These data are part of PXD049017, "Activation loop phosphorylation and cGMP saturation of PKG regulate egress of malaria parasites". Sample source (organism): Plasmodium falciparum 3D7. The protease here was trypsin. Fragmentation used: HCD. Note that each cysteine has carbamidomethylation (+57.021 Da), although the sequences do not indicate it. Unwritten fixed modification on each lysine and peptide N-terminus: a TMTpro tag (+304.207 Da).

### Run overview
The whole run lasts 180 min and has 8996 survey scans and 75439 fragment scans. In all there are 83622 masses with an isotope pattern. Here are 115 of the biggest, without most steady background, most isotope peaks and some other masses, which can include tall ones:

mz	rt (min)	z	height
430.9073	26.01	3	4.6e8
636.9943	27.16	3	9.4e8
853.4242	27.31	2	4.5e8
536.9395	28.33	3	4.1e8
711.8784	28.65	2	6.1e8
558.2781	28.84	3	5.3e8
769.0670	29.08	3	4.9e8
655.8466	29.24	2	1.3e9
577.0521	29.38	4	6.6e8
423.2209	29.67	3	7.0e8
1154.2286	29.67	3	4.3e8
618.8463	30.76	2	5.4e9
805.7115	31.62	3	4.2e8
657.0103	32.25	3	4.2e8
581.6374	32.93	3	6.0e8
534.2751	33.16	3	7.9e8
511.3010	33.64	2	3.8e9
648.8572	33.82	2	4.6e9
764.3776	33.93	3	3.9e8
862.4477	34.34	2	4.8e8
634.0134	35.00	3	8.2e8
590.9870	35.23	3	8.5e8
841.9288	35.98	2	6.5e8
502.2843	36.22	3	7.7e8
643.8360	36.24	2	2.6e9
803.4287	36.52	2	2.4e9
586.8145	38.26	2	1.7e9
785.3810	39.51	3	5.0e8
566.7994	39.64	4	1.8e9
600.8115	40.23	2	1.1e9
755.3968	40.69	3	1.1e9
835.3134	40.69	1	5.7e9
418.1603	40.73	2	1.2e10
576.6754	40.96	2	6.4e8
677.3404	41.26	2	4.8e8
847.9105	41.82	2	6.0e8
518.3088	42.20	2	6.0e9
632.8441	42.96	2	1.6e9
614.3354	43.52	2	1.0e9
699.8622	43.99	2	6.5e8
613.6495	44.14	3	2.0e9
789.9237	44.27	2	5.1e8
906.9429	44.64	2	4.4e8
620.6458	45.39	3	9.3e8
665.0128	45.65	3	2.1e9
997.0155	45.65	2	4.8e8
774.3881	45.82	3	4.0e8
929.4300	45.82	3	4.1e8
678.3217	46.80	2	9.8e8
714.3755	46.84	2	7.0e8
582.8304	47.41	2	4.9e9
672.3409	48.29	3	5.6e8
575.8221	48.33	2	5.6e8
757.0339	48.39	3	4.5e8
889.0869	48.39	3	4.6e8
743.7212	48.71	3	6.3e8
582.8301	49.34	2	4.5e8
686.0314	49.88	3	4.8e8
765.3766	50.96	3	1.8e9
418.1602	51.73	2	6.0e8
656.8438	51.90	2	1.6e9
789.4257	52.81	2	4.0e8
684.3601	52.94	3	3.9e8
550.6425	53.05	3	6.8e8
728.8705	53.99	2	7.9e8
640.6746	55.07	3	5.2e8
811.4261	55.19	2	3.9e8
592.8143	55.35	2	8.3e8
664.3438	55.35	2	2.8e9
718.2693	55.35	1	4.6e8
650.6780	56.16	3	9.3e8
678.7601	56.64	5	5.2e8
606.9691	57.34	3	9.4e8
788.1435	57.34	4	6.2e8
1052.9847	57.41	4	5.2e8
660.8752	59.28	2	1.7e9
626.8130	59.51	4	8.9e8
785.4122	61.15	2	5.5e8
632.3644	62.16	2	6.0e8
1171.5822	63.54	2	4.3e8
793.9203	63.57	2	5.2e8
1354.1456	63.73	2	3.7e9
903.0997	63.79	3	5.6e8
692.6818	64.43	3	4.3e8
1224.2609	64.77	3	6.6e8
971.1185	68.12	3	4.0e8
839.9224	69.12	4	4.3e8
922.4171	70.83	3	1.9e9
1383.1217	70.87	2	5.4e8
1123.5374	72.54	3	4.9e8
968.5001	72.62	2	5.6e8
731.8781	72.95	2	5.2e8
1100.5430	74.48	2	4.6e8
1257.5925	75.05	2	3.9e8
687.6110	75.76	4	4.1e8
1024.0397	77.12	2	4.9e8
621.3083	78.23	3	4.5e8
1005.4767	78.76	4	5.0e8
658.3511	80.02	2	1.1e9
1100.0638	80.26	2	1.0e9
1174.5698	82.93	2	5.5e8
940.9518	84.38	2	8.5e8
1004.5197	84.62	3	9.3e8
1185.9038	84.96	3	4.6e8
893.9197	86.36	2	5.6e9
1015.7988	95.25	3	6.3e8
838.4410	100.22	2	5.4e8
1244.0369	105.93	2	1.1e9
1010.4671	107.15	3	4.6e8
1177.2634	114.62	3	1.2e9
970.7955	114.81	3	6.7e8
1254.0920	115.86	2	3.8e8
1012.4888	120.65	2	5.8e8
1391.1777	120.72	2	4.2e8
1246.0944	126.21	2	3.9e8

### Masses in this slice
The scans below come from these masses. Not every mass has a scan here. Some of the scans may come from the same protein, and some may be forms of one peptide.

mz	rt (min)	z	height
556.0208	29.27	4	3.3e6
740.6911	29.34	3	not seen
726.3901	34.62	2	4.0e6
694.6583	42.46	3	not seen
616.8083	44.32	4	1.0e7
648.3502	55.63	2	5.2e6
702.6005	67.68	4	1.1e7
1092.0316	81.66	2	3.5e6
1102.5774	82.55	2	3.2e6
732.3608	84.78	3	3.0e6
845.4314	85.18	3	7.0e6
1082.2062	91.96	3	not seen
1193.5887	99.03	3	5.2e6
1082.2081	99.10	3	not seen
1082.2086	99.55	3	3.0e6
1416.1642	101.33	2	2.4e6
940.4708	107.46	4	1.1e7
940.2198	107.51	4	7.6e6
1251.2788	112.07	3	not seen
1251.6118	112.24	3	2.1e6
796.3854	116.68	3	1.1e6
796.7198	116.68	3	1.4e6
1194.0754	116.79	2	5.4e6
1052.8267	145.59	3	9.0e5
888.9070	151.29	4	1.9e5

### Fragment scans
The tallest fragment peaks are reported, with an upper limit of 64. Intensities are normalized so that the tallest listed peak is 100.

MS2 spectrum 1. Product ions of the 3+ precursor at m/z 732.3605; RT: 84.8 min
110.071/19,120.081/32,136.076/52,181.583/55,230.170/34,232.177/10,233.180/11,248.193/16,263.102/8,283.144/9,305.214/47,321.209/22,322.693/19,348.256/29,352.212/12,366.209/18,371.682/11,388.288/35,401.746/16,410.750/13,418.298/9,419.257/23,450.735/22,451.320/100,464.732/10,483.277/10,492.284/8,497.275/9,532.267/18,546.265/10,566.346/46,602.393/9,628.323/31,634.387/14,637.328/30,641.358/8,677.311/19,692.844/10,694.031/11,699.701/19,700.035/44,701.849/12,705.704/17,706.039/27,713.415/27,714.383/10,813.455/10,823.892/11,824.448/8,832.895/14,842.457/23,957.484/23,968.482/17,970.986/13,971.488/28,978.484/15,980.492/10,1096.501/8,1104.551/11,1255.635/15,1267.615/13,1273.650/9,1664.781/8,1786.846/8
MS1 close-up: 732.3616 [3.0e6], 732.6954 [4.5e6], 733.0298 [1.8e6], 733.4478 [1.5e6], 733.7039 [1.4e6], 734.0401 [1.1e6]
Labelled peaks: 451.32: y1; 566.35: y2; 713.42: y3; 842.46: y4; 957.48: y5; 1104.55: y6; 1267.62: y7; 419.26: b1; 371.68: b3^2; 464.73: b5^2; 546.27: b6^2; 677.31: b8^2; 824.45: y4-H2O; 322.69: b3-H3PO4^2; 366.21: b4-H3PO4^2; 497.28: b6-H3PO4^2; 1255.64: b8-H3PO4; 628.32: b8-H3PO4^2; 692.84: b9-H3PO4^2; 823.89: b11-H3PO4^2; 699.70: precursor-H3PO4^3; 263.10: int(FD); 120.08: imm F; 136.08: imm Y; 305.21: intact tag; 700.04: precursor-H3PO4^3 M+1
Best hit: NRS(ph)SVYFDEFDK
Estimated probability: 98%
Protein: Tyrosine kinase-like protein, putative (PF3D7_0623800, C6KT74)

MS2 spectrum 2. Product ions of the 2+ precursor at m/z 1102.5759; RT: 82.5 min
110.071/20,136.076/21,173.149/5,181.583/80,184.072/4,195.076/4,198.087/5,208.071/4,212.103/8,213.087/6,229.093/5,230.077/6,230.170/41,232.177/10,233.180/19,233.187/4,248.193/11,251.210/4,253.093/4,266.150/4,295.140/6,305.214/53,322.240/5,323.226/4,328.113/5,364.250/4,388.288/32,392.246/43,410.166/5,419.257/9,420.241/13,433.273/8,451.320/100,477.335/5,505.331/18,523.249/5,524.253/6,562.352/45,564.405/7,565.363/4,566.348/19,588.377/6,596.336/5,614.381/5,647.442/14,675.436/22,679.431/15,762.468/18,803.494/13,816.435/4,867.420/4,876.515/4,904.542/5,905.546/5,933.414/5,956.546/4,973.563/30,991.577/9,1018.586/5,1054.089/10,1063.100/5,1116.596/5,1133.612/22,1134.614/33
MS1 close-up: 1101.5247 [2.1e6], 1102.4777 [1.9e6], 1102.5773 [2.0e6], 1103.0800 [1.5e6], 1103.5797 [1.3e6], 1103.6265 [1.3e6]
Labelled peaks: 451.32: y1; 566.35: y2; 679.43: y3; 392.25: b1; 505.33: b2; 562.35: b3; 675.44: b4; 803.49: b5; 904.54: b6; 1018.59: b7; 1133.61: b8; 762.47: y4-H3PO4; 876.52: y5-H3PO4; 973.56: y6-H3PO4; 364.25: a1; 477.34: a2; 647.44: a4; 212.10: int(PN); 213.09: int(DP); 230.08: int(ND); 305.21: intact tag; 905.55: b6 M+1
Best hit: SLGIQTNDPNT(ph)LDK
Estimated probability: 99%
Protein: Tyrosine kinase-like protein, putative (PF3D7_0623800, C6KT74)

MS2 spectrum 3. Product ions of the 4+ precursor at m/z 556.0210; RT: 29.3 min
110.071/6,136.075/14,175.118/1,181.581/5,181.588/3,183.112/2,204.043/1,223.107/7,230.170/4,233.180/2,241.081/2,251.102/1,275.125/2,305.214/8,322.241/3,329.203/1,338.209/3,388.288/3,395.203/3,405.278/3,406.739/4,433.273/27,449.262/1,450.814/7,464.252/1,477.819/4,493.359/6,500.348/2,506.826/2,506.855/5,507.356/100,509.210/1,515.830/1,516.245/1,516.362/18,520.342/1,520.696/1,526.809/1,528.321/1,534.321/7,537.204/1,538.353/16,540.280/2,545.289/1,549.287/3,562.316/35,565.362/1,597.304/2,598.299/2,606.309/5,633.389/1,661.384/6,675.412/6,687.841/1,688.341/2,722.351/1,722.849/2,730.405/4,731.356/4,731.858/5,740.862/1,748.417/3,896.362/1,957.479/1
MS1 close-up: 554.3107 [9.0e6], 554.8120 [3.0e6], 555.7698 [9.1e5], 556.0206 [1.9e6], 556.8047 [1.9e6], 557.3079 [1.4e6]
Labelled peaks: 538.35: y2; 675.41: y3; 338.21: y3^2; 406.74: y4^2; 464.25: y5^2; 433.27: b1; 562.32: b2; 661.38: b3; 748.42: b4; 520.34: y2-H2O; 329.20: y3-H2O^2; 549.29: y7-H3PO4^2; 606.31: y8-H3PO4^2; 687.84: y9-H3PO4^2; 731.36: y10-H3PO4^2; 545.29: b2-NH3; 730.41: b4-H2O; 405.28: a1; 534.32: a2; 633.39: a3; 223.11: int(SY-CO); 251.10: int(SY); 275.13: int(HH); 110.07: imm H; 136.08: imm Y; 305.21: intact tag; 688.34: y9-H3PO4^2 M+1; 731.86: y10-H3PO4^2 M+1
Best hit: QEVSYNS(ph)TDHHSK as its M+1 isotope
Estimated probability: 75%
Other possibilities: QEVSYNST(ph)DHHSK as its M+1 isotope 20%
Protein: Tyrosine kinase-like protein, putative (PF3D7_0623800, C6KT74)

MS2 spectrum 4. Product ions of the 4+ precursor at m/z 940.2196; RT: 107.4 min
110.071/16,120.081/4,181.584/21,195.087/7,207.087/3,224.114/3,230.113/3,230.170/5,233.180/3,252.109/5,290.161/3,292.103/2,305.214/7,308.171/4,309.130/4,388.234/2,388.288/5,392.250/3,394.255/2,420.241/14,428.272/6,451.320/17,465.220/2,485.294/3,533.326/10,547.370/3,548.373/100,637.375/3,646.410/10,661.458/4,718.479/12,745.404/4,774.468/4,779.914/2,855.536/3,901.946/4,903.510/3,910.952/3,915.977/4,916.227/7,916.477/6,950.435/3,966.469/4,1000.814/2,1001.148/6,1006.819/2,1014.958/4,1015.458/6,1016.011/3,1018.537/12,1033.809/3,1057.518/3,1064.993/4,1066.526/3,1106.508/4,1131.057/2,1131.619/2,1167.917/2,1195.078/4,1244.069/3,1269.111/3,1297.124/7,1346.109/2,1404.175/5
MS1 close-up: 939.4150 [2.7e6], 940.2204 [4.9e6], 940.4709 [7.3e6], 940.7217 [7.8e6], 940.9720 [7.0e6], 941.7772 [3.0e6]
Labelled peaks: 451.32: y1; 548.37: y2; 661.46: y3; 718.48: y4; 855.54: y5; 428.27: y5^2; 485.29: y6^2; 420.24: b1; 533.33: b2; 646.41: b3; 774.47: b4; 903.51: b5; 1018.54: b6; 1131.62: b7; 950.44: b14^2; 1014.96: b15^2; 1106.51: b17-NH3^2; 392.25: a1; 195.09: int(HG); 224.11: int(NH-CO); 230.11: int(TQ); 252.11: int(NH); 308.17: int(HGI); 309.13: int(NHG); 110.07: imm H; 120.08: imm F; 305.21: intact tag; 1015.46: b15^2 M+1
Best hit: DLLQEDLGGSRS(ph)EDEVTQEFGVNHGIPK
Estimated probability: 50%
Other possibilities: DLLQEDLGGS(ph)RSEDEVTQEFGVNHGIPK 45%
Protein: Erythrocyte binding antigen-175 (PF3D7_0731500, Q8IBE8)

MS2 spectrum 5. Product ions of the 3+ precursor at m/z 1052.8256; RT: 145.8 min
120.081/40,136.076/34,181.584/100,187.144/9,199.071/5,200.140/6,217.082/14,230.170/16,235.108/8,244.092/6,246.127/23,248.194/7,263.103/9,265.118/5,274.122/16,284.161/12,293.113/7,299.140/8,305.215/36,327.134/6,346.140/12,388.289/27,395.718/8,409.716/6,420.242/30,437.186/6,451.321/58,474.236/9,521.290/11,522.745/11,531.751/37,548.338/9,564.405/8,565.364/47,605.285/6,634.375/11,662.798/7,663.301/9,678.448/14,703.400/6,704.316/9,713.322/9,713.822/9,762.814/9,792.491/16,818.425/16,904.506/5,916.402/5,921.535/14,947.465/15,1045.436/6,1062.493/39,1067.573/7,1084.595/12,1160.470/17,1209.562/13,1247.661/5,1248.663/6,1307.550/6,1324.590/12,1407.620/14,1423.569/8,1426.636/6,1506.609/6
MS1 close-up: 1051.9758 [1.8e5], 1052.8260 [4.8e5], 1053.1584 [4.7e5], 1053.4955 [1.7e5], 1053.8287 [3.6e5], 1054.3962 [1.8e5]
Labelled peaks: 451.32: y1; 565.36: y2; 678.45: y3; 792.49: y4; 921.54: y5; 1084.60: y6; 1247.66: y7; 420.24: b1; 521.29: b2; 634.38: b3; 916.40: b5; 1045.44: b6; 1160.47: b7; 1307.55: b8; 548.34: y2-NH3; 904.51: y5-NH3; 1067.57: y6-NH3; 703.40: b4-H3PO4; 818.43: b5-H3PO4; 947.47: b6-H3PO4; 1062.49: b7-H3PO4; 1209.56: b8-H3PO4; 1324.59: b9-H3PO4; 199.07: int(DT-H2O); 217.08: int(DT); 235.11: int(DF-CO); 244.09: int(EN); 246.13: int(IC-CO); 263.10: int(DF); 265.12: int(YE-CO); 274.12: int(IC); 293.11: int(YE); 299.14: int(YY-CO); 327.13: int(YY); 437.19: int(CLY); 120.08: imm F; 136.08: imm Y; 305.22: intact tag; 1248.66: y7 M+1
Best hit: DTLS(ph)DEDFDTICLYYENLNK
Estimated probability: 99%
Protein: Kelch protein K10 (PF3D7_1022600, Q8IJH9)

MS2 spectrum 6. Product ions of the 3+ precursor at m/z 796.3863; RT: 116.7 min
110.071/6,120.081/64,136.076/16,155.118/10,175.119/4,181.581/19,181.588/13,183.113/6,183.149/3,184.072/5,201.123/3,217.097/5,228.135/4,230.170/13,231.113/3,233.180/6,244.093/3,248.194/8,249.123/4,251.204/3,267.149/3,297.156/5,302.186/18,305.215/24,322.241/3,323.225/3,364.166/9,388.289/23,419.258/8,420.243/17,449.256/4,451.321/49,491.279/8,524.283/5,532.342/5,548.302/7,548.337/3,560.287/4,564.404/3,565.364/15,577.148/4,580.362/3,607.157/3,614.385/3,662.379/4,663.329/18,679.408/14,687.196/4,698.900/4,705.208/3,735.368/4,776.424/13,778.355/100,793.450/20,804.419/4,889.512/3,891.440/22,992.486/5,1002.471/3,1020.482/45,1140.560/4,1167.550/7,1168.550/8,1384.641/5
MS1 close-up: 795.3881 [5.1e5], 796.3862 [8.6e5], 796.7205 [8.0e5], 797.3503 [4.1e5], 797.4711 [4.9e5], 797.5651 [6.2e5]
Labelled peaks: 451.32: y1; 565.36: y2; 679.41: y3; 793.45: y4; 420.24: b1; 491.28: b2; 548.30: b3; 663.33: b4; 778.36: b5; 891.44: b6; 1020.48: b7; 1167.55: b8; 548.34: y2-NH3; 662.38: y3-NH3; 776.42: y4-NH3; 889.51: y5-NH3; 1002.47: b7-H2O; 992.49: a7; 228.14: int(IN); 244.09: int(AGD); 120.08: imm F; 305.22: intact tag; 1168.55: b8 M+1
Best hit: DAGDDIEFFS(ph)INNNK
Estimated probability: 99%
Protein: Tyrosine kinase-like protein, putative (PF3D7_0623800, C6KT74)

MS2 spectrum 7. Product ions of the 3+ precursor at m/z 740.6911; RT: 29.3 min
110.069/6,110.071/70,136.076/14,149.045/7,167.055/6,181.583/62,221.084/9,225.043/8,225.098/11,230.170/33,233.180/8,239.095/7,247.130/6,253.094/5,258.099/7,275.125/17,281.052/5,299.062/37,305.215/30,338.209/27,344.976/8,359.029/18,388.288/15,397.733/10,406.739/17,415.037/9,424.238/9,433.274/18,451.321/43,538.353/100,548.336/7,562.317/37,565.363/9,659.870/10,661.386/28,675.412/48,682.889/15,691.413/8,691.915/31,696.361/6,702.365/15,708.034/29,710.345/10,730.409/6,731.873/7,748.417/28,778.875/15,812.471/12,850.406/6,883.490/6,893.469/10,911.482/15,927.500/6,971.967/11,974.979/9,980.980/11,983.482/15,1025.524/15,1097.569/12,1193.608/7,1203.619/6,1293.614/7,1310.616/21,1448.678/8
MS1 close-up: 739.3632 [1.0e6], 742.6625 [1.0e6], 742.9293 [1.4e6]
Labelled peaks: 451.32: y1; 538.35: y2; 675.41: y3; 338.21: y3^2; 812.47: y4; 406.74: y4^2; 927.50: y5; 433.27: b1; 562.32: b2; 661.39: b3; 748.42: b4; 911.48: b5; 1025.52: b6; 397.73: y4-H2O^2; 1097.57: y7-H3PO4; 730.41: b4-H2O; 893.47: b5-H2O; 1310.62: b9-H3PO4; 883.49: a5; 708.03: precursor-H3PO4^3; 225.10: int(HS); 247.13: int(HH-CO); 253.09: int(DH); 275.13: int(HH); 110.07: imm H; 136.08: imm Y; 305.22: intact tag
Best hit: QEVSYNS(ph)TDHHSK
Estimated probability: 55%
Other possibilities: QEVSYNST(ph)DHHSK 45%
Protein: Tyrosine kinase-like protein, putative (PF3D7_0623800, C6KT74)

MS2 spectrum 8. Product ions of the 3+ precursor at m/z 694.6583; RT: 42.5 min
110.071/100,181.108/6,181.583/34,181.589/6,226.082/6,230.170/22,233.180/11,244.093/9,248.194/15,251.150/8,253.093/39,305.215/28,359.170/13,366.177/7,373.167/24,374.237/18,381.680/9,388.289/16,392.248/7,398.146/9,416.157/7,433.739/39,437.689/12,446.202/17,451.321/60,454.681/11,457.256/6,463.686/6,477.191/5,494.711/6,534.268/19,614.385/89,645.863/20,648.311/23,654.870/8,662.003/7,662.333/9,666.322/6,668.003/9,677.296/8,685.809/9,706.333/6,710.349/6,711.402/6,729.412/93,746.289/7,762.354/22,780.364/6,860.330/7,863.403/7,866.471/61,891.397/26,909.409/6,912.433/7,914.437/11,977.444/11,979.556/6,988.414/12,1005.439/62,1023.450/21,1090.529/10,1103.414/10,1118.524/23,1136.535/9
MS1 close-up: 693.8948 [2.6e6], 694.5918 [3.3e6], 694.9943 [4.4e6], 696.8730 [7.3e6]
Labelled peaks: 451.32: y1; 614.39: y2; 729.41: y3; 866.47: y4; 433.74: y4^2; 979.56: y5; 746.29: b3; 860.33: b4; 1103.41: b6; 711.40: y3-H2O; 534.27: b2-H3PO4; 648.31: b3-H3PO4; 762.35: b4-H3PO4; 891.40: b5-H3PO4; 1005.44: b6-H3PO4; 1118.52: b7-H3PO4; 685.81: b9-H3PO4^2; 662.00: precursor-H3PO4^3; 226.08: int(NE-H2O); 244.09: int(NE); 251.15: int(IH); 253.09: int(HD); 366.18: int(IHD); 416.16: int(HDY); 110.07: imm H; 305.22: intact tag; 662.33: precursor-H3PO4^3 M+1
Best hit: S(ph)CNNENIHDYK
Estimated probability: 99%
Protein: Tyrosine kinase-like protein, putative (PF3D7_0623800, C6KT74)

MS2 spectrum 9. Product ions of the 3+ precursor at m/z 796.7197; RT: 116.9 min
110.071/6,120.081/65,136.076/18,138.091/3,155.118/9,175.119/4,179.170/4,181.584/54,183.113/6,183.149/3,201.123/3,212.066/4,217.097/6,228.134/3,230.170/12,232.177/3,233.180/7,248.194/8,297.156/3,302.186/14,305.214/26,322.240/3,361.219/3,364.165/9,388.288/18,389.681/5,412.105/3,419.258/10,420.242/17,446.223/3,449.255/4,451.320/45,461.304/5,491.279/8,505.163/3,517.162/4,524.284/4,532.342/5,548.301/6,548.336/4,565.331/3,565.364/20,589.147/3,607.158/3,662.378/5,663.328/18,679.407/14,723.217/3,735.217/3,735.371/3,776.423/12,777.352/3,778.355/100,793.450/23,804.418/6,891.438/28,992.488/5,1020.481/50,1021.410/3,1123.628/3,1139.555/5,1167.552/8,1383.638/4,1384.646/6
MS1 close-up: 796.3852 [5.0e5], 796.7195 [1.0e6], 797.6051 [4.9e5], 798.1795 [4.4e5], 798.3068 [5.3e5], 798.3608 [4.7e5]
Labelled peaks: 451.32: y1; 565.36: y2; 679.41: y3; 793.45: y4; 420.24: b1; 491.28: b2; 548.30: b3; 663.33: b4; 778.36: b5; 891.44: b6; 1020.48: b7; 1167.55: b8; 548.34: y2-NH3; 662.38: y3-NH3; 776.42: y4-NH3; 1383.64: b10-H3PO4; 992.49: a7; 1139.56: a8; 228.13: int(IN); 120.08: imm F; 305.21: intact tag; 1384.65: b10-H3PO4 M+1
Best hit: DAGDDIEFFS(ph)INNNK as its M+1 isotope
Estimated probability: 99%
Protein: Tyrosine kinase-like protein, putative (PF3D7_0623800, C6KT74)

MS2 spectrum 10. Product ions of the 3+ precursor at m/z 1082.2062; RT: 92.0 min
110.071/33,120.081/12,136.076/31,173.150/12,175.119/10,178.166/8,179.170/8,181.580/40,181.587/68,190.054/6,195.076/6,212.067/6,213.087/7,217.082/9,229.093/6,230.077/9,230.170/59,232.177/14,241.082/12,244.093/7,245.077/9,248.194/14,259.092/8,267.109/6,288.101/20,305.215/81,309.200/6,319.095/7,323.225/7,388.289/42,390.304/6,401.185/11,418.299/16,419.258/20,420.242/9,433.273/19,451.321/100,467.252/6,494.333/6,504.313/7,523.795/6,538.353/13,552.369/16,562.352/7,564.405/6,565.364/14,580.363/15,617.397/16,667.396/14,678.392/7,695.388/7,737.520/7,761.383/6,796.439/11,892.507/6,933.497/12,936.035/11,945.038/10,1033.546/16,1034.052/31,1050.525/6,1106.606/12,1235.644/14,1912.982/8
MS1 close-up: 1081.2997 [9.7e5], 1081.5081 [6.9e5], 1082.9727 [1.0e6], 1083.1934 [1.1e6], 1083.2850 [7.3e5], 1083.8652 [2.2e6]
Labelled peaks: 451.32: y1; 552.37: y2; 667.40: y3; 796.44: y4; 933.50: y5; 467.25: y5^2; 523.80: y6^2; 433.27: b1; 504.31: b2; 617.40: b3; 892.51: b6; 1106.61: b8; 1235.64: b9; 110.07: imm H; 305.22: intact tag
Best hit: QALSTSVDEPELS(ph)DTLQLHEDTK
Estimated probability: 65%
Other possibilities: QALSTSVDEPELSDT(ph)LQLHEDTK 35%
Protein: Erythrocyte binding antigen-175 (PF3D7_0731500, Q8IBE8)

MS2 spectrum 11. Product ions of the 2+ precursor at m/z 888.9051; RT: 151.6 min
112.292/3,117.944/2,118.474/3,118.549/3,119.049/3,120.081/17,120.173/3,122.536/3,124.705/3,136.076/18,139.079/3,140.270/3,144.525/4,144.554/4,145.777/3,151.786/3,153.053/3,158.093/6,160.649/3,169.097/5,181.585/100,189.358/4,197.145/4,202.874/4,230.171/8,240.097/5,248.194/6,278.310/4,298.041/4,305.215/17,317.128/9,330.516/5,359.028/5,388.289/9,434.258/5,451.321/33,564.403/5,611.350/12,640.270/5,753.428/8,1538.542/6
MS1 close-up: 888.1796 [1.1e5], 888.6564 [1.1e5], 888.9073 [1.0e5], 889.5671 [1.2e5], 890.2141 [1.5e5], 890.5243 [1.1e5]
Labelled peaks: -
Best hit: unknown

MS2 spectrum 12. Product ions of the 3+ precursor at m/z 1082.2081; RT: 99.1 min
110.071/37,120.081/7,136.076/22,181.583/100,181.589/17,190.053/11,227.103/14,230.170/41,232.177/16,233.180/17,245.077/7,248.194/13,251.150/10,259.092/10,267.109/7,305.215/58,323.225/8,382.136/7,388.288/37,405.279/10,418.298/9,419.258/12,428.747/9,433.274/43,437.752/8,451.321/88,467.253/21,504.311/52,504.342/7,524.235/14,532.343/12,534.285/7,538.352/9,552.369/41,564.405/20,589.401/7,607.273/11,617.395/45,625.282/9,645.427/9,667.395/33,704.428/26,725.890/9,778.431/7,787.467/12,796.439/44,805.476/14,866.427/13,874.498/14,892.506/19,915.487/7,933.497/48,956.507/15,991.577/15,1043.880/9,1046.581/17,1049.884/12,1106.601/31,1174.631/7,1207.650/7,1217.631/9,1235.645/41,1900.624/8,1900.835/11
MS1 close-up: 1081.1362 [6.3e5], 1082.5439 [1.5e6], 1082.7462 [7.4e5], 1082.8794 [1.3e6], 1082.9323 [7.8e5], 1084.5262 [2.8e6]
Labelled peaks: 451.32: y1; 552.37: y2; 667.40: y3; 796.44: y4; 933.50: y5; 467.25: y5^2; 1046.58: y6; 1174.63: y7; 433.27: b1; 504.31: b2; 617.40: b3; 704.43: b4; 805.48: b5; 892.51: b6; 991.58: b7; 1106.60: b8; 1235.65: b9; 778.43: y4-H2O; 915.49: y5-H2O; 956.51: y14-H3PO4^2; 787.47: b5-H2O; 874.50: b6-H2O; 1217.63: b9-H2O; 405.28: a1; 589.40: a3; 1207.65: a9; 227.10: int(EP); 245.08: int(DE); 251.15: int(LH); 267.11: int(HE); 382.14: int(HED); 110.07: imm H; 305.22: intact tag
Best hit: QALSTSVDEPELS(ph)DTLQLHEDTK
Estimated probability: 65%
Other possibilities: QALSTSVDEPELSDT(ph)LQLHEDTK 35%
Protein: Erythrocyte binding antigen-175 (PF3D7_0731500, Q8IBE8)

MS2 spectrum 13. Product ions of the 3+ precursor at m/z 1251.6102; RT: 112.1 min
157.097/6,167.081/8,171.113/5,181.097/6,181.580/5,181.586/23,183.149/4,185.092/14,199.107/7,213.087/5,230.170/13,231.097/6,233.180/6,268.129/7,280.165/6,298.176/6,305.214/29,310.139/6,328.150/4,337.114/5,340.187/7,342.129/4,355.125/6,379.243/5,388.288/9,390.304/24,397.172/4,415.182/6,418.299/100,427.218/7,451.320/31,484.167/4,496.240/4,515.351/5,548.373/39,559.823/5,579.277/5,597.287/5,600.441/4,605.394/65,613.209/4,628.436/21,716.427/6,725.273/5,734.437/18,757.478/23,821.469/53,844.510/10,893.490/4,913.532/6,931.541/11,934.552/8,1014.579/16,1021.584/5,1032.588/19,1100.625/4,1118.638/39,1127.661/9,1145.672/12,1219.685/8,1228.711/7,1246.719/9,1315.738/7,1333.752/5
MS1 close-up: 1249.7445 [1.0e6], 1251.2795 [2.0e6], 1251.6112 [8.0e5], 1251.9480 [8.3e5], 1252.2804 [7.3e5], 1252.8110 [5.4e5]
Labelled peaks: 451.32: y1; 548.37: y2; 605.39: y3; 734.44: y4; 821.47: y5; 934.55: y6; 1021.58: y7; 1118.64: y8; 559.82: y8^2; 1219.69: y9; 418.30: b1; 515.35: b2; 628.44: b3; 757.48: b4; 844.51: b5; 931.54: b6; 1032.59: b7; 1145.67: b8; 1246.72: b9; 1333.75: b10; 716.43: y4-H2O; 1100.63: y8-H2O; 913.53: b6-H2O; 1014.58: b7-H2O; 1127.66: b8-H2O; 1228.71: b9-H2O; 1315.74: b10-H2O; 390.30: a1; 600.44: a3; 157.10: int(SP-CO); 167.08: int(SP-H2O); 171.11: int(PT-CO); 181.10: int(PT-H2O); 185.09: int(SP); 199.11: int(PT); 213.09: int(TE-H2O); 231.10: int(TE); 280.17: int(PSI-H2O); 298.18: int(PSI); 310.14: int(PTE-H2O); 328.15: int(PTE); 340.19: int(PLE); 415.18: int(SPTE); 427.22: int(PLES); 305.21: intact tag
Best hit: LPLESSTITSPTES(ph)GSSDTEETPSISEGPK as its M+1 isotope
Estimated probability: 20%
Other possibilities: LPLESSTITSPTESGS(ph)SDTEETPSISEGPK as its M+1 isotope 20%; LPLESSTITSPTESGSS(ph)DTEETPSISEGPK as its M+1 isotope 20%; LPLESSTITSPT(ph)ESGSSDTEETPSISEGPK as its M+1 isotope 10%
Protein: Erythrocyte binding antigen-175 (PF3D7_0731500, Q8IBE8), if the peptide is right

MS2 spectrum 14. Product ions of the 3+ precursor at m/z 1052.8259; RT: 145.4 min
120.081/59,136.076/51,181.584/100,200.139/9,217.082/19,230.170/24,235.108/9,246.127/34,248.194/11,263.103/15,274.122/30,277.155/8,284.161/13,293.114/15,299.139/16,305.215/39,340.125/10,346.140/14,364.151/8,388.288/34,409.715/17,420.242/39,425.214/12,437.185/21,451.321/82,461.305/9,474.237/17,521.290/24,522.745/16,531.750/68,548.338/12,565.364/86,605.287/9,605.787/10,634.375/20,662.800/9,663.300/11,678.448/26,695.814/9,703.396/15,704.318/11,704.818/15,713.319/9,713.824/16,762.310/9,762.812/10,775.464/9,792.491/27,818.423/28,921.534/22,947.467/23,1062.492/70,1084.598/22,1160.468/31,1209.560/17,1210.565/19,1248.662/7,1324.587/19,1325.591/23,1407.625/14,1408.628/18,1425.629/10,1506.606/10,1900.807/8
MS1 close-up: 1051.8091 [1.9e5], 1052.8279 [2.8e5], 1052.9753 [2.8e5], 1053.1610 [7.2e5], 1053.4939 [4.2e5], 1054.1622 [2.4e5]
Same precursor as scan 5 and at about the same time. The peaks in common include that scan's b3, b7, y1, y2, y3, y4, y5 and y6.
Labelled peaks: 451.32: y1; 565.36: y2; 678.45: y3; 792.49: y4; 921.53: y5; 1084.60: y6; 420.24: b1; 521.29: b2; 634.38: b3; 1160.47: b7; 548.34: y2-NH3; 775.46: y4-NH3; 703.40: b4-H3PO4; 818.42: b5-H3PO4; 947.47: b6-H3PO4; 1062.49: b7-H3PO4; 1209.56: b8-H3PO4; 1324.59: b9-H3PO4; 1425.63: b10-H3PO4; 217.08: int(DT); 235.11: int(DF-CO); 246.13: int(IC-CO); 263.10: int(DF); 274.12: int(IC); 277.16: int(LY); 293.11: int(YE); 346.14: int(FDT-H2O); 364.15: int(FDT); 437.19: int(CLY); 120.08: imm F; 136.08: imm Y; 305.22: intact tag; 1210.57: b8-H3PO4 M+1; 1325.59: b9-H3PO4 M+1
Best hit: DTLS(ph)DEDFDTICLYYENLNK
Estimated probability: 99%
Protein: Kelch protein K10 (PF3D7_1022600, Q8IJH9)

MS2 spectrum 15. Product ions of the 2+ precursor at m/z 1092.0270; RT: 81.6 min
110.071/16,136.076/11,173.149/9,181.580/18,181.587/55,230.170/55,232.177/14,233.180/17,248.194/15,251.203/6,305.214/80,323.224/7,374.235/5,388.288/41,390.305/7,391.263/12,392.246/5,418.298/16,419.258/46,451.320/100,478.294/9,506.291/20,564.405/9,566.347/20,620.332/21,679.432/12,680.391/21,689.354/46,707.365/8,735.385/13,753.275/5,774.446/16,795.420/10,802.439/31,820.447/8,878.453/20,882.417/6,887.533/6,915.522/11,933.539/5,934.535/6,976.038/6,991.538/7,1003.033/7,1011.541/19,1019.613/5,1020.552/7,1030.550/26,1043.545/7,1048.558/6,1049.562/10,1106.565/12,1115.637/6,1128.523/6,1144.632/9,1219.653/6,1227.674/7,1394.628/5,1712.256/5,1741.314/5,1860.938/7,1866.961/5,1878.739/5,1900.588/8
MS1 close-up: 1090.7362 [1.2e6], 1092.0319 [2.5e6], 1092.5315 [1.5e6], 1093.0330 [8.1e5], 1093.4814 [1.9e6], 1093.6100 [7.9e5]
Labelled peaks: 451.32: y1; 566.35: y2; 680.39: y3; 795.42: y4; 419.26: b1; 506.29: b2; 620.33: b3; 1128.52: b7; 878.45: y5-CH4SO; 991.54: y6-CH4SO; 1106.57: y7-CH4SO; 1219.65: y8-CH4SO; 689.35: b4-H3PO4; 802.44: b5-H3PO4; 915.52: b6-H3PO4; 1030.55: b7-H3PO4; 391.26: a1; 478.29: a2; 305.21: intact tag
Best hit: NSNS(ph)IIDIM(ox)DNDK
Estimated probability: 99%
Protein: Tyrosine kinase-like protein, putative (PF3D7_0623800, C6KT74)

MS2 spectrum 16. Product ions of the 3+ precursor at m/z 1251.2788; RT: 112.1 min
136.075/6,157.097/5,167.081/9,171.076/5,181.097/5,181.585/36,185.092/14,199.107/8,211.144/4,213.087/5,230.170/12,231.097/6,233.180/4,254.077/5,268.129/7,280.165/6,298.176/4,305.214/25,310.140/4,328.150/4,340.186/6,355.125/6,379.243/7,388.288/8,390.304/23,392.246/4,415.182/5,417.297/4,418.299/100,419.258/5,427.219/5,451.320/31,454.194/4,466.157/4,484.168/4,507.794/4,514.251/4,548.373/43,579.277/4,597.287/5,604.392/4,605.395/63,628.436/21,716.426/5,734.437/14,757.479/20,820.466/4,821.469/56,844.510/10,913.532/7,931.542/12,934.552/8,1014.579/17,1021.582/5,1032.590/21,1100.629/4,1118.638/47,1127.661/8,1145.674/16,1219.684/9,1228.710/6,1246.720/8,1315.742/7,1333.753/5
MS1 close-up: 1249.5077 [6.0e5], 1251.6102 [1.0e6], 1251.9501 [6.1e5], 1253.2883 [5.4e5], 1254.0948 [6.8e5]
Labelled peaks: 451.32: y1; 548.37: y2; 605.40: y3; 734.44: y4; 821.47: y5; 934.55: y6; 1021.58: y7; 1118.64: y8; 1219.68: y9; 418.30: b1; 628.44: b3; 757.48: b4; 844.51: b5; 931.54: b6; 1032.59: b7; 1145.67: b8; 1246.72: b9; 1333.75: b10; 716.43: y4-H2O; 1100.63: y8-H2O; 913.53: b6-H2O; 1014.58: b7-H2O; 1127.66: b8-H2O; 1228.71: b9-H2O; 1315.74: b10-H2O; 390.30: a1; 157.10: int(SP-CO); 167.08: int(SP-H2O); 181.10: int(PT-H2O); 185.09: int(SP); 199.11: int(PT); 211.14: int(PL); 213.09: int(TE-H2O); 231.10: int(TE); 280.17: int(PSI-H2O); 298.18: int(PSI); 310.14: int(PTE-H2O); 328.15: int(PTE); 340.19: int(PLE); 415.18: int(SPTE); 427.22: int(PLES); 514.25: int(PLESS); 305.21: intact tag
Best hit: LPLESSTITSPTESGSS(ph)DTEETPSISEGPK
Estimated probability: 20%
Other possibilities: LPLESSTITSPTESGS(ph)SDTEETPSISEGPK 20%; LPLESSTITSPTES(ph)GSSDTEETPSISEGPK 20%; LPLESSTITSPTESGSSDT(ph)EETPSISEGPK 15%
Protein: Erythrocyte binding antigen-175 (PF3D7_0731500, Q8IBE8), if the peptide is right

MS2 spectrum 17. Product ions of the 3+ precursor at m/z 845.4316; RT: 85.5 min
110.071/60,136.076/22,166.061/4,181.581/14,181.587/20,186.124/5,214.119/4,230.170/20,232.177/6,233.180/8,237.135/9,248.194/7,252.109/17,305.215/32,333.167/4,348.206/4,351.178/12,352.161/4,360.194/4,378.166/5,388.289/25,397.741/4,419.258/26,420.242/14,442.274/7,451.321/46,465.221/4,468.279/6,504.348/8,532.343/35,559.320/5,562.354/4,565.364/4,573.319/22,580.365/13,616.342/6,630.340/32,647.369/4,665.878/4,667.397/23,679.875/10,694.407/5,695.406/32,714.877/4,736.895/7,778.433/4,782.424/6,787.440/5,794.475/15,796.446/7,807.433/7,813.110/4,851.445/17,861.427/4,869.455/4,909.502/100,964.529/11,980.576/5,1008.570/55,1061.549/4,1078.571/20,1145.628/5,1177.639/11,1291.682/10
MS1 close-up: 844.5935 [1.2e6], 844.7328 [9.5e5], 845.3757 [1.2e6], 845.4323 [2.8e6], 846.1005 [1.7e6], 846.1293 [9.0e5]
Labelled peaks: 451.32: y1; 580.37: y2; 667.40: y3; 782.42: y4; 419.26: b1; 532.34: b2; 695.41: b3; 794.48: b4; 909.50: b5; 1008.57: b6; 1145.63: b7; 573.32: b7^2; 630.34: b8^2; 679.88: b9^2; 736.90: b10^2; 562.35: y2-H2O; 851.45: y5-H3PO4; 964.53: y6-H3PO4; 1078.57: y7-H3PO4; 1177.64: y8-H3PO4; 1291.68: y9-H3PO4; 714.88: y10-H3PO4^2; 504.35: a2; 980.58: a6; 186.12: int(NV-CO); 214.12: int(NV); 237.14: int(VH); 252.11: int(HN); 351.18: int(VHN); 352.16: int(DVH); 378.17: int(YVD); 465.22: int(HNVN); 110.07: imm H; 136.08: imm Y; 305.22: intact tag
Best hit: NIYVDVHNVNIS(ph)DSEK
Estimated probability: 99%
Protein: Tyrosine kinase-like protein, putative (PF3D7_0623800, C6KT74)

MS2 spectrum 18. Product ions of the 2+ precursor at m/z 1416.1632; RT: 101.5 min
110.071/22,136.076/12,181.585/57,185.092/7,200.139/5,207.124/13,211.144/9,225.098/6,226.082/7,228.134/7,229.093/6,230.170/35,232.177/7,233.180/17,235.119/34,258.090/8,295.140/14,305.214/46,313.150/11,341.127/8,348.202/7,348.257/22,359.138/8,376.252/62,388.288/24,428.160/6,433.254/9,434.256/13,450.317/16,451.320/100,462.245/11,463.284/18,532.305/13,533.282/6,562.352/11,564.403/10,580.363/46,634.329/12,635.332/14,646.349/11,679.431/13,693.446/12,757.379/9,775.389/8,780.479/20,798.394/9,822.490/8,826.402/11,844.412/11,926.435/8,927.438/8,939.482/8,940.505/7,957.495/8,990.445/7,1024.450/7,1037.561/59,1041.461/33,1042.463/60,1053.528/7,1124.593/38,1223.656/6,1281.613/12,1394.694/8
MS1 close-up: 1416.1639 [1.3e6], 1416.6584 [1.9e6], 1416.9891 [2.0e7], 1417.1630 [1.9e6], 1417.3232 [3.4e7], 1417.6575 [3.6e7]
Labelled peaks: 451.32: y1; 580.36: y2; 679.43: y3; 780.48: y4; 940.51: y5; 1037.56: y6; 1124.59: y7; 1223.66: y8; 376.25: b1; 463.28: b2; 562.35: y2-H2O; 532.31: b3-H3PO4; 646.35: b4-H3PO4; 775.39: b5-H3PO4; 348.26: a1; 341.13: int(PCT-H2O); 359.14: int(PCT); 305.21: intact tag
Best hit: ASS(ph)NES(ph)LNNNLVSPCTVEK
Estimated probability: 98%
Protein: Tyrosine kinase-like protein, putative (PF3D7_0623800, C6KT74)

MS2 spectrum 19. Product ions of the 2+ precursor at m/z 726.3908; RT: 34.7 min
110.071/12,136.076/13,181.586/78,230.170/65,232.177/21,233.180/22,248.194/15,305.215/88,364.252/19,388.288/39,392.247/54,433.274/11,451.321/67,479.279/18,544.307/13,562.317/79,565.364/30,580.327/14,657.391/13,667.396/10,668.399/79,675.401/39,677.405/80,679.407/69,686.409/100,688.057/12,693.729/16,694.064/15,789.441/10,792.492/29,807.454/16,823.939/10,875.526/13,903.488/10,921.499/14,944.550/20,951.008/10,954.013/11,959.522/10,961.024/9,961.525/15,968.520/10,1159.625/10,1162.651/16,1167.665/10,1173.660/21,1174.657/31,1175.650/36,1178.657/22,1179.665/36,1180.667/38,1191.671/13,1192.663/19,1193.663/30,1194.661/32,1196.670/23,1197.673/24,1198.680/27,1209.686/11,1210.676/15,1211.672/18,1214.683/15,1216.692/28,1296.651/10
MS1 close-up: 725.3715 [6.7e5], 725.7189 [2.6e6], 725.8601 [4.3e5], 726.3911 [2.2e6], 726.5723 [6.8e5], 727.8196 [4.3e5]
Labelled peaks: 451.32: y1; 565.36: y2; 679.41: y3; 792.49: y4; 392.25: b1; 479.28: b2; 875.53: y5-H3PO4; 562.32: b3-H3PO4; 675.40: b4-H3PO4; 789.44: b5-H3PO4; 903.49: b6-H3PO4; 364.25: a1; 677.41: precursor-H3PO4^2; 305.22: intact tag
Best hit: SST(ph)INNK
Estimated probability: 95%
Protein: Tyrosine kinase-like protein, putative (PF3D7_0623800, C6KT74)

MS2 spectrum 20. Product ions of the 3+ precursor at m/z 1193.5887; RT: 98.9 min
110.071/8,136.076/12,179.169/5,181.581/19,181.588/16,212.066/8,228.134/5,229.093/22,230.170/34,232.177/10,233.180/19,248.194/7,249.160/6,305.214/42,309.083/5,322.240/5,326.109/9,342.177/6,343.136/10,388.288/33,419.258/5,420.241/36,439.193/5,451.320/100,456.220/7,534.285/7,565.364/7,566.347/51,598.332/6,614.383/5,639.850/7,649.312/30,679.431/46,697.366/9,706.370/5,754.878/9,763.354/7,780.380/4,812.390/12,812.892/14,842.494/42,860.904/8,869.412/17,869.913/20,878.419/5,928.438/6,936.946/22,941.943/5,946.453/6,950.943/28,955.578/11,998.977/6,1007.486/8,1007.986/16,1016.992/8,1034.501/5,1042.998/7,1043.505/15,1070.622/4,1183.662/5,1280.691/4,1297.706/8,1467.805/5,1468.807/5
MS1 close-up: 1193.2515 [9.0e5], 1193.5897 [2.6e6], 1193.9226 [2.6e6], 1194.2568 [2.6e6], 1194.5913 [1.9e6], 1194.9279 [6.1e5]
Labelled peaks: 451.32: y1; 566.35: y2; 679.43: y3; 842.49: y4; 955.58: y5; 1183.66: y7; 1297.71: y8; 1467.81: y10; 420.24: b1; 534.29: b2; 649.31: b3; 763.35: b4; 598.33: b5^2; 1280.69: y8-NH3; 639.85: b6-H3PO4^2; 697.37: b7-H3PO4^2; 754.88: b8-H3PO4^2; 812.39: b9-H3PO4^2; 869.41: b10-H3PO4^2; 950.94: b11-H3PO4^2; 1007.49: b12-H3PO4^2; 1043.00: b13-H3PO4^2; 228.13: int(NL); 229.09: int(NN); 342.18: int(NNL); 343.14: int(NNN); 456.22: int(NNNL); 136.08: imm Y; 305.21: intact tag; 812.89: b9-H3PO4^2 M+1; 869.91: b10-H3PO4^2 M+1; 1007.99: b12-H3PO4^2 M+1; 1043.51: b13-H3PO4^2 M+1; 1468.81: y10 M+1
Best hit: DNDNKT(ph)DDDNYIAVNNNLYLDK
Estimated probability: 99%
Protein: Guanine nucleotide-exchange factor SEC12 (PF3D7_1116400, Q8IIK2)

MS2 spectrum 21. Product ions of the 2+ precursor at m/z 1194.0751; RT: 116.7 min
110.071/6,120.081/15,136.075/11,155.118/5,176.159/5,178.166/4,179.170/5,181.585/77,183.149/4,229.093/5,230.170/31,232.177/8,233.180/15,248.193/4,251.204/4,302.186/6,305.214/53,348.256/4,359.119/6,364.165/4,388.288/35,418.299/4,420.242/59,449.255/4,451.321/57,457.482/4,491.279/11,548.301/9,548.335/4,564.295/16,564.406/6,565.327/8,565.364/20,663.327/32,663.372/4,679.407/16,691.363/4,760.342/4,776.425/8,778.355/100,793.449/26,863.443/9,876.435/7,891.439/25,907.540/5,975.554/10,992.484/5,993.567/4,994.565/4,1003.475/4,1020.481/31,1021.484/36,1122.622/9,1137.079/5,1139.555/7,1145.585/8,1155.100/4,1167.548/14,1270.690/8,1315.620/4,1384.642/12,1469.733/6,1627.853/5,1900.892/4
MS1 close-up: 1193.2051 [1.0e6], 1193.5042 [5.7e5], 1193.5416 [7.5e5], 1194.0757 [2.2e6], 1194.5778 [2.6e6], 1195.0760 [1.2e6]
The same neutral mass as scan 6, at another charge and at about the same time. Shared peaks include scan 6's b5, b6, b7, b8, y1, y2, y3 and y4.
Labelled peaks: 451.32: y1; 565.36: y2; 679.41: y3; 793.45: y4; 420.24: b1; 491.28: b2; 548.30: b3; 663.33: b4; 778.36: b5; 891.44: b6; 1020.48: b7; 1167.55: b8; 548.34: y2-NH3; 776.43: y4-NH3; 975.55: y6-H3PO4; 1122.62: y7-H3PO4; 760.34: b5-H2O; 863.44: a6; 992.48: a7; 1139.56: a8; 229.09: int(NN); 359.12: int(AGDD); 120.08: imm F; 305.21: intact tag; 1021.48: b7 M+1
Best hit: DAGDDIEFFS(ph)INNNK
Estimated probability: 99%
Protein: Tyrosine kinase-like protein, putative (PF3D7_0623800, C6KT74)

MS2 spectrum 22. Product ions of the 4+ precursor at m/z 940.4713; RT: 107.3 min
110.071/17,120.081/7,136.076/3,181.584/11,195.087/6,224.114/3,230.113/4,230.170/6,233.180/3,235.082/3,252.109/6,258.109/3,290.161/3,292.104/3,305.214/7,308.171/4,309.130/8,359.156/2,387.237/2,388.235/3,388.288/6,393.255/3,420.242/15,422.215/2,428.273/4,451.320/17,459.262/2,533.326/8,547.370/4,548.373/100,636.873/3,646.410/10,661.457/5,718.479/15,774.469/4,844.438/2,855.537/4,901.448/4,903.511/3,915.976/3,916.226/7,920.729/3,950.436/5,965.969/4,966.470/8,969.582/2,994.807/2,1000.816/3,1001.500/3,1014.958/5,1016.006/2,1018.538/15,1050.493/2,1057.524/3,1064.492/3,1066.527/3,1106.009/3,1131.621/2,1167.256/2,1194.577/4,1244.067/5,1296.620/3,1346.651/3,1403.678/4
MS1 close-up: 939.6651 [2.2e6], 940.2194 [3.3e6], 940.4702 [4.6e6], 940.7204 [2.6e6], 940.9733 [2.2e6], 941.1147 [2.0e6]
Labelled peaks: 451.32: y1; 548.37: y2; 661.46: y3; 718.48: y4; 855.54: y5; 428.27: y5^2; 969.58: y6; 636.87: y9^2; 420.24: b1; 533.33: b2; 646.41: b3; 774.47: b4; 903.51: b5; 1018.54: b6; 1131.62: b7; 950.44: b14^2; 1014.96: b15^2; 1064.49: b16^2; 901.45: b14-H3PO4^2; 965.97: b15-H3PO4^2; 1106.01: b17-H2O^2; 1194.58: b19-H3PO4^2; 1296.62: b21-H3PO4^2; 195.09: int(HG); 224.11: int(NH-CO); 230.11: int(TQ); 252.11: int(NH); 258.11: int(QE); 308.17: int(HGI); 309.13: int(NHG); 359.16: int(TQE); 422.22: int(NHGI); 110.07: imm H; 120.08: imm F; 305.21: intact tag; 966.47: b15-H3PO4^2 M+1
Best hit: DLLQEDLGGSRS(ph)EDEVTQEFGVNHGIPK as its M+1 isotope
Estimated probability: 50%
Other possibilities: DLLQEDLGGS(ph)RSEDEVTQEFGVNHGIPK as its M+1 isotope 45%
Protein: Erythrocyte binding antigen-175 (PF3D7_0731500, Q8IBE8)

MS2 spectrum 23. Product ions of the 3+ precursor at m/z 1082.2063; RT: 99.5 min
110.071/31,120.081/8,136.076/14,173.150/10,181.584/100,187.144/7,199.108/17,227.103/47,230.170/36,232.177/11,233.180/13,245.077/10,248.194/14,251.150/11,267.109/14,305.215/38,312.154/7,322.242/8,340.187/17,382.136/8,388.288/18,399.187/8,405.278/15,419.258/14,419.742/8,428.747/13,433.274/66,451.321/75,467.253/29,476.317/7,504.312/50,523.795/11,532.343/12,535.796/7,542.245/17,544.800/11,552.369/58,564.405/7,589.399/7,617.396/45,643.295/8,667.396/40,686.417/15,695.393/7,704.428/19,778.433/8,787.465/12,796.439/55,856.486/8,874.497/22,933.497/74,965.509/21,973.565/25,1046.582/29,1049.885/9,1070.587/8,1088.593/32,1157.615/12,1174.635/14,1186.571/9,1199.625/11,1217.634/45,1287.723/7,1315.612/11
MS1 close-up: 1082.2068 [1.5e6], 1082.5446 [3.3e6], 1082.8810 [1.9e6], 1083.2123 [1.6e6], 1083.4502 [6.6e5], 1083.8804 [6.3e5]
Labelled peaks: 451.32: y1; 552.37: y2; 667.40: y3; 796.44: y4; 933.50: y5; 467.25: y5^2; 1046.58: y6; 523.80: y6^2; 1174.64: y7; 1287.72: y8; 965.51: y14^2; 433.27: b1; 504.31: b2; 617.40: b3; 704.43: b4; 1186.57: b8; 1315.61: b9; 778.43: y4-H2O; 1157.62: y7-NH3; 686.42: b4-H2O; 787.47: b5-H2O; 874.50: b6-H3PO4; 973.57: b7-H3PO4; 1088.59: b8-H3PO4; 1217.63: b9-H3PO4; 405.28: a1; 476.32: a2; 589.40: a3; 199.11: int(EP-CO); 227.10: int(EP); 245.08: int(DE); 251.15: int(LH); 267.11: int(HE); 340.19: int(PEL); 382.14: int(HED); 542.25: int(PELSD); 643.30: int(PELSDT); 110.07: imm H; 305.22: intact tag
Best hit: QALSTS(ph)VDEPELSDTLQLHEDTK
Estimated probability: 45%
Other possibilities: QALST(ph)SVDEPELSDTLQLHEDTK 45%
Protein: Erythrocyte binding antigen-175 (PF3D7_0731500, Q8IBE8)

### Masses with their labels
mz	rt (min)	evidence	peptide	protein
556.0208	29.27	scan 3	QEVSYNS(ph)TDHHSK as its M+1 isotope (site uncertain)	Tyrosine kinase-like protein, putative (C6KT74)
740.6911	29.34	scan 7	QEVSYNS(ph)TDHHSK (site uncertain)	Tyrosine kinase-like protein, putative (C6KT74)
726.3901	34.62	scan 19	SST(ph)INNK	Tyrosine kinase-like protein, putative (C6KT74)
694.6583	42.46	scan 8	S(ph)CNNENIHDYK	Tyrosine kinase-like protein, putative (C6KT74)
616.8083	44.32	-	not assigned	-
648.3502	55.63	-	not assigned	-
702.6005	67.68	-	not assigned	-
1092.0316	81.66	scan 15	NSNS(ph)IIDIM(ox)DNDK	Tyrosine kinase-like protein, putative (C6KT74)
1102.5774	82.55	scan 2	SLGIQTNDPNT(ph)LDK	Tyrosine kinase-like protein, putative (C6KT74)
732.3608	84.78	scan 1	NRS(ph)SVYFDEFDK	Tyrosine kinase-like protein, putative (C6KT74)
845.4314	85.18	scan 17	NIYVDVHNVNIS(ph)DSEK	Tyrosine kinase-like protein, putative (C6KT74)
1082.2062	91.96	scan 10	QALSTSVDEPELS(ph)DTLQLHEDTK (site uncertain)	Erythrocyte binding antigen-175 (Q8IBE8)
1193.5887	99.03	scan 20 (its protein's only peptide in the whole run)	DNDNKT(ph)DDDNYIAVNNNLYLDK	Guanine nucleotide-exchange factor SEC12 (Q8IIK2) (rests on one peptide)
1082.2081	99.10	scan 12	QALSTSVDEPELS(ph)DTLQLHEDTK (site uncertain)	Erythrocyte binding antigen-175 (Q8IBE8)
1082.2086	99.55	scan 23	QALSTS(ph)VDEPELSDTLQLHEDTK (site uncertain)	Erythrocyte binding antigen-175 (Q8IBE8)
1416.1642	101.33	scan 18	ASS(ph)NES(ph)LNNNLVSPCTVEK	Tyrosine kinase-like protein, putative (C6KT74)
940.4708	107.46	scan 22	DLLQEDLGGSRS(ph)EDEVTQEFGVNHGIPK as its M+1 isotope (site uncertain)	Erythrocyte binding antigen-175 (Q8IBE8)
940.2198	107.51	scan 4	DLLQEDLGGSRS(ph)EDEVTQEFGVNHGIPK (site uncertain)	Erythrocyte binding antigen-175 (Q8IBE8)
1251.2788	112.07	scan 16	LPLESSTITSPTESGSS(ph)DTEETPSISEGPK (only a guess)	Erythrocyte binding antigen-175 (Q8IBE8), if the peptide is right
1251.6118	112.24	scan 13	LPLESSTITSPTES(ph)GSSDTEETPSISEGPK as its M+1 isotope (only a guess)	Erythrocyte binding antigen-175 (Q8IBE8), if the peptide is right
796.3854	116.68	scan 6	DAGDDIEFFS(ph)INNNK	Tyrosine kinase-like protein, putative (C6KT74)
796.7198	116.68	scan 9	DAGDDIEFFS(ph)INNNK as its M+1 isotope	Tyrosine kinase-like protein, putative (C6KT74)
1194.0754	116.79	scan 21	DAGDDIEFFS(ph)INNNK	Tyrosine kinase-like protein, putative (C6KT74)
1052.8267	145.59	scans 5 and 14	DTLS(ph)DEDFDTICLYYENLNK	Kelch protein K10 (Q8IJH9)
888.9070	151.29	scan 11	not assigned	-

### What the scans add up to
- Scans 1, 2, 3, 6, 7, 8, 9, 15, 17, 18, 19 and 21: 9 peptides of Tyrosine kinase-like protein, putative (PF3D7_0623800, C6KT74). These scans cover residues 73-79, 181-191, 671-683, 919-931, 938-953, 1216-1230, 1280-1291, 1472-1485 and 1797-1815 of its 2404 residues.
- Scans 4, 10, 12, 22 and 23: 2 peptides of Erythrocyte binding antigen-175 (PF3D7_0731500, Q8IBE8). These scans cover residues 806-833 and 870-892 of its 1502 residues. Scans 13 and 16 may belong here too.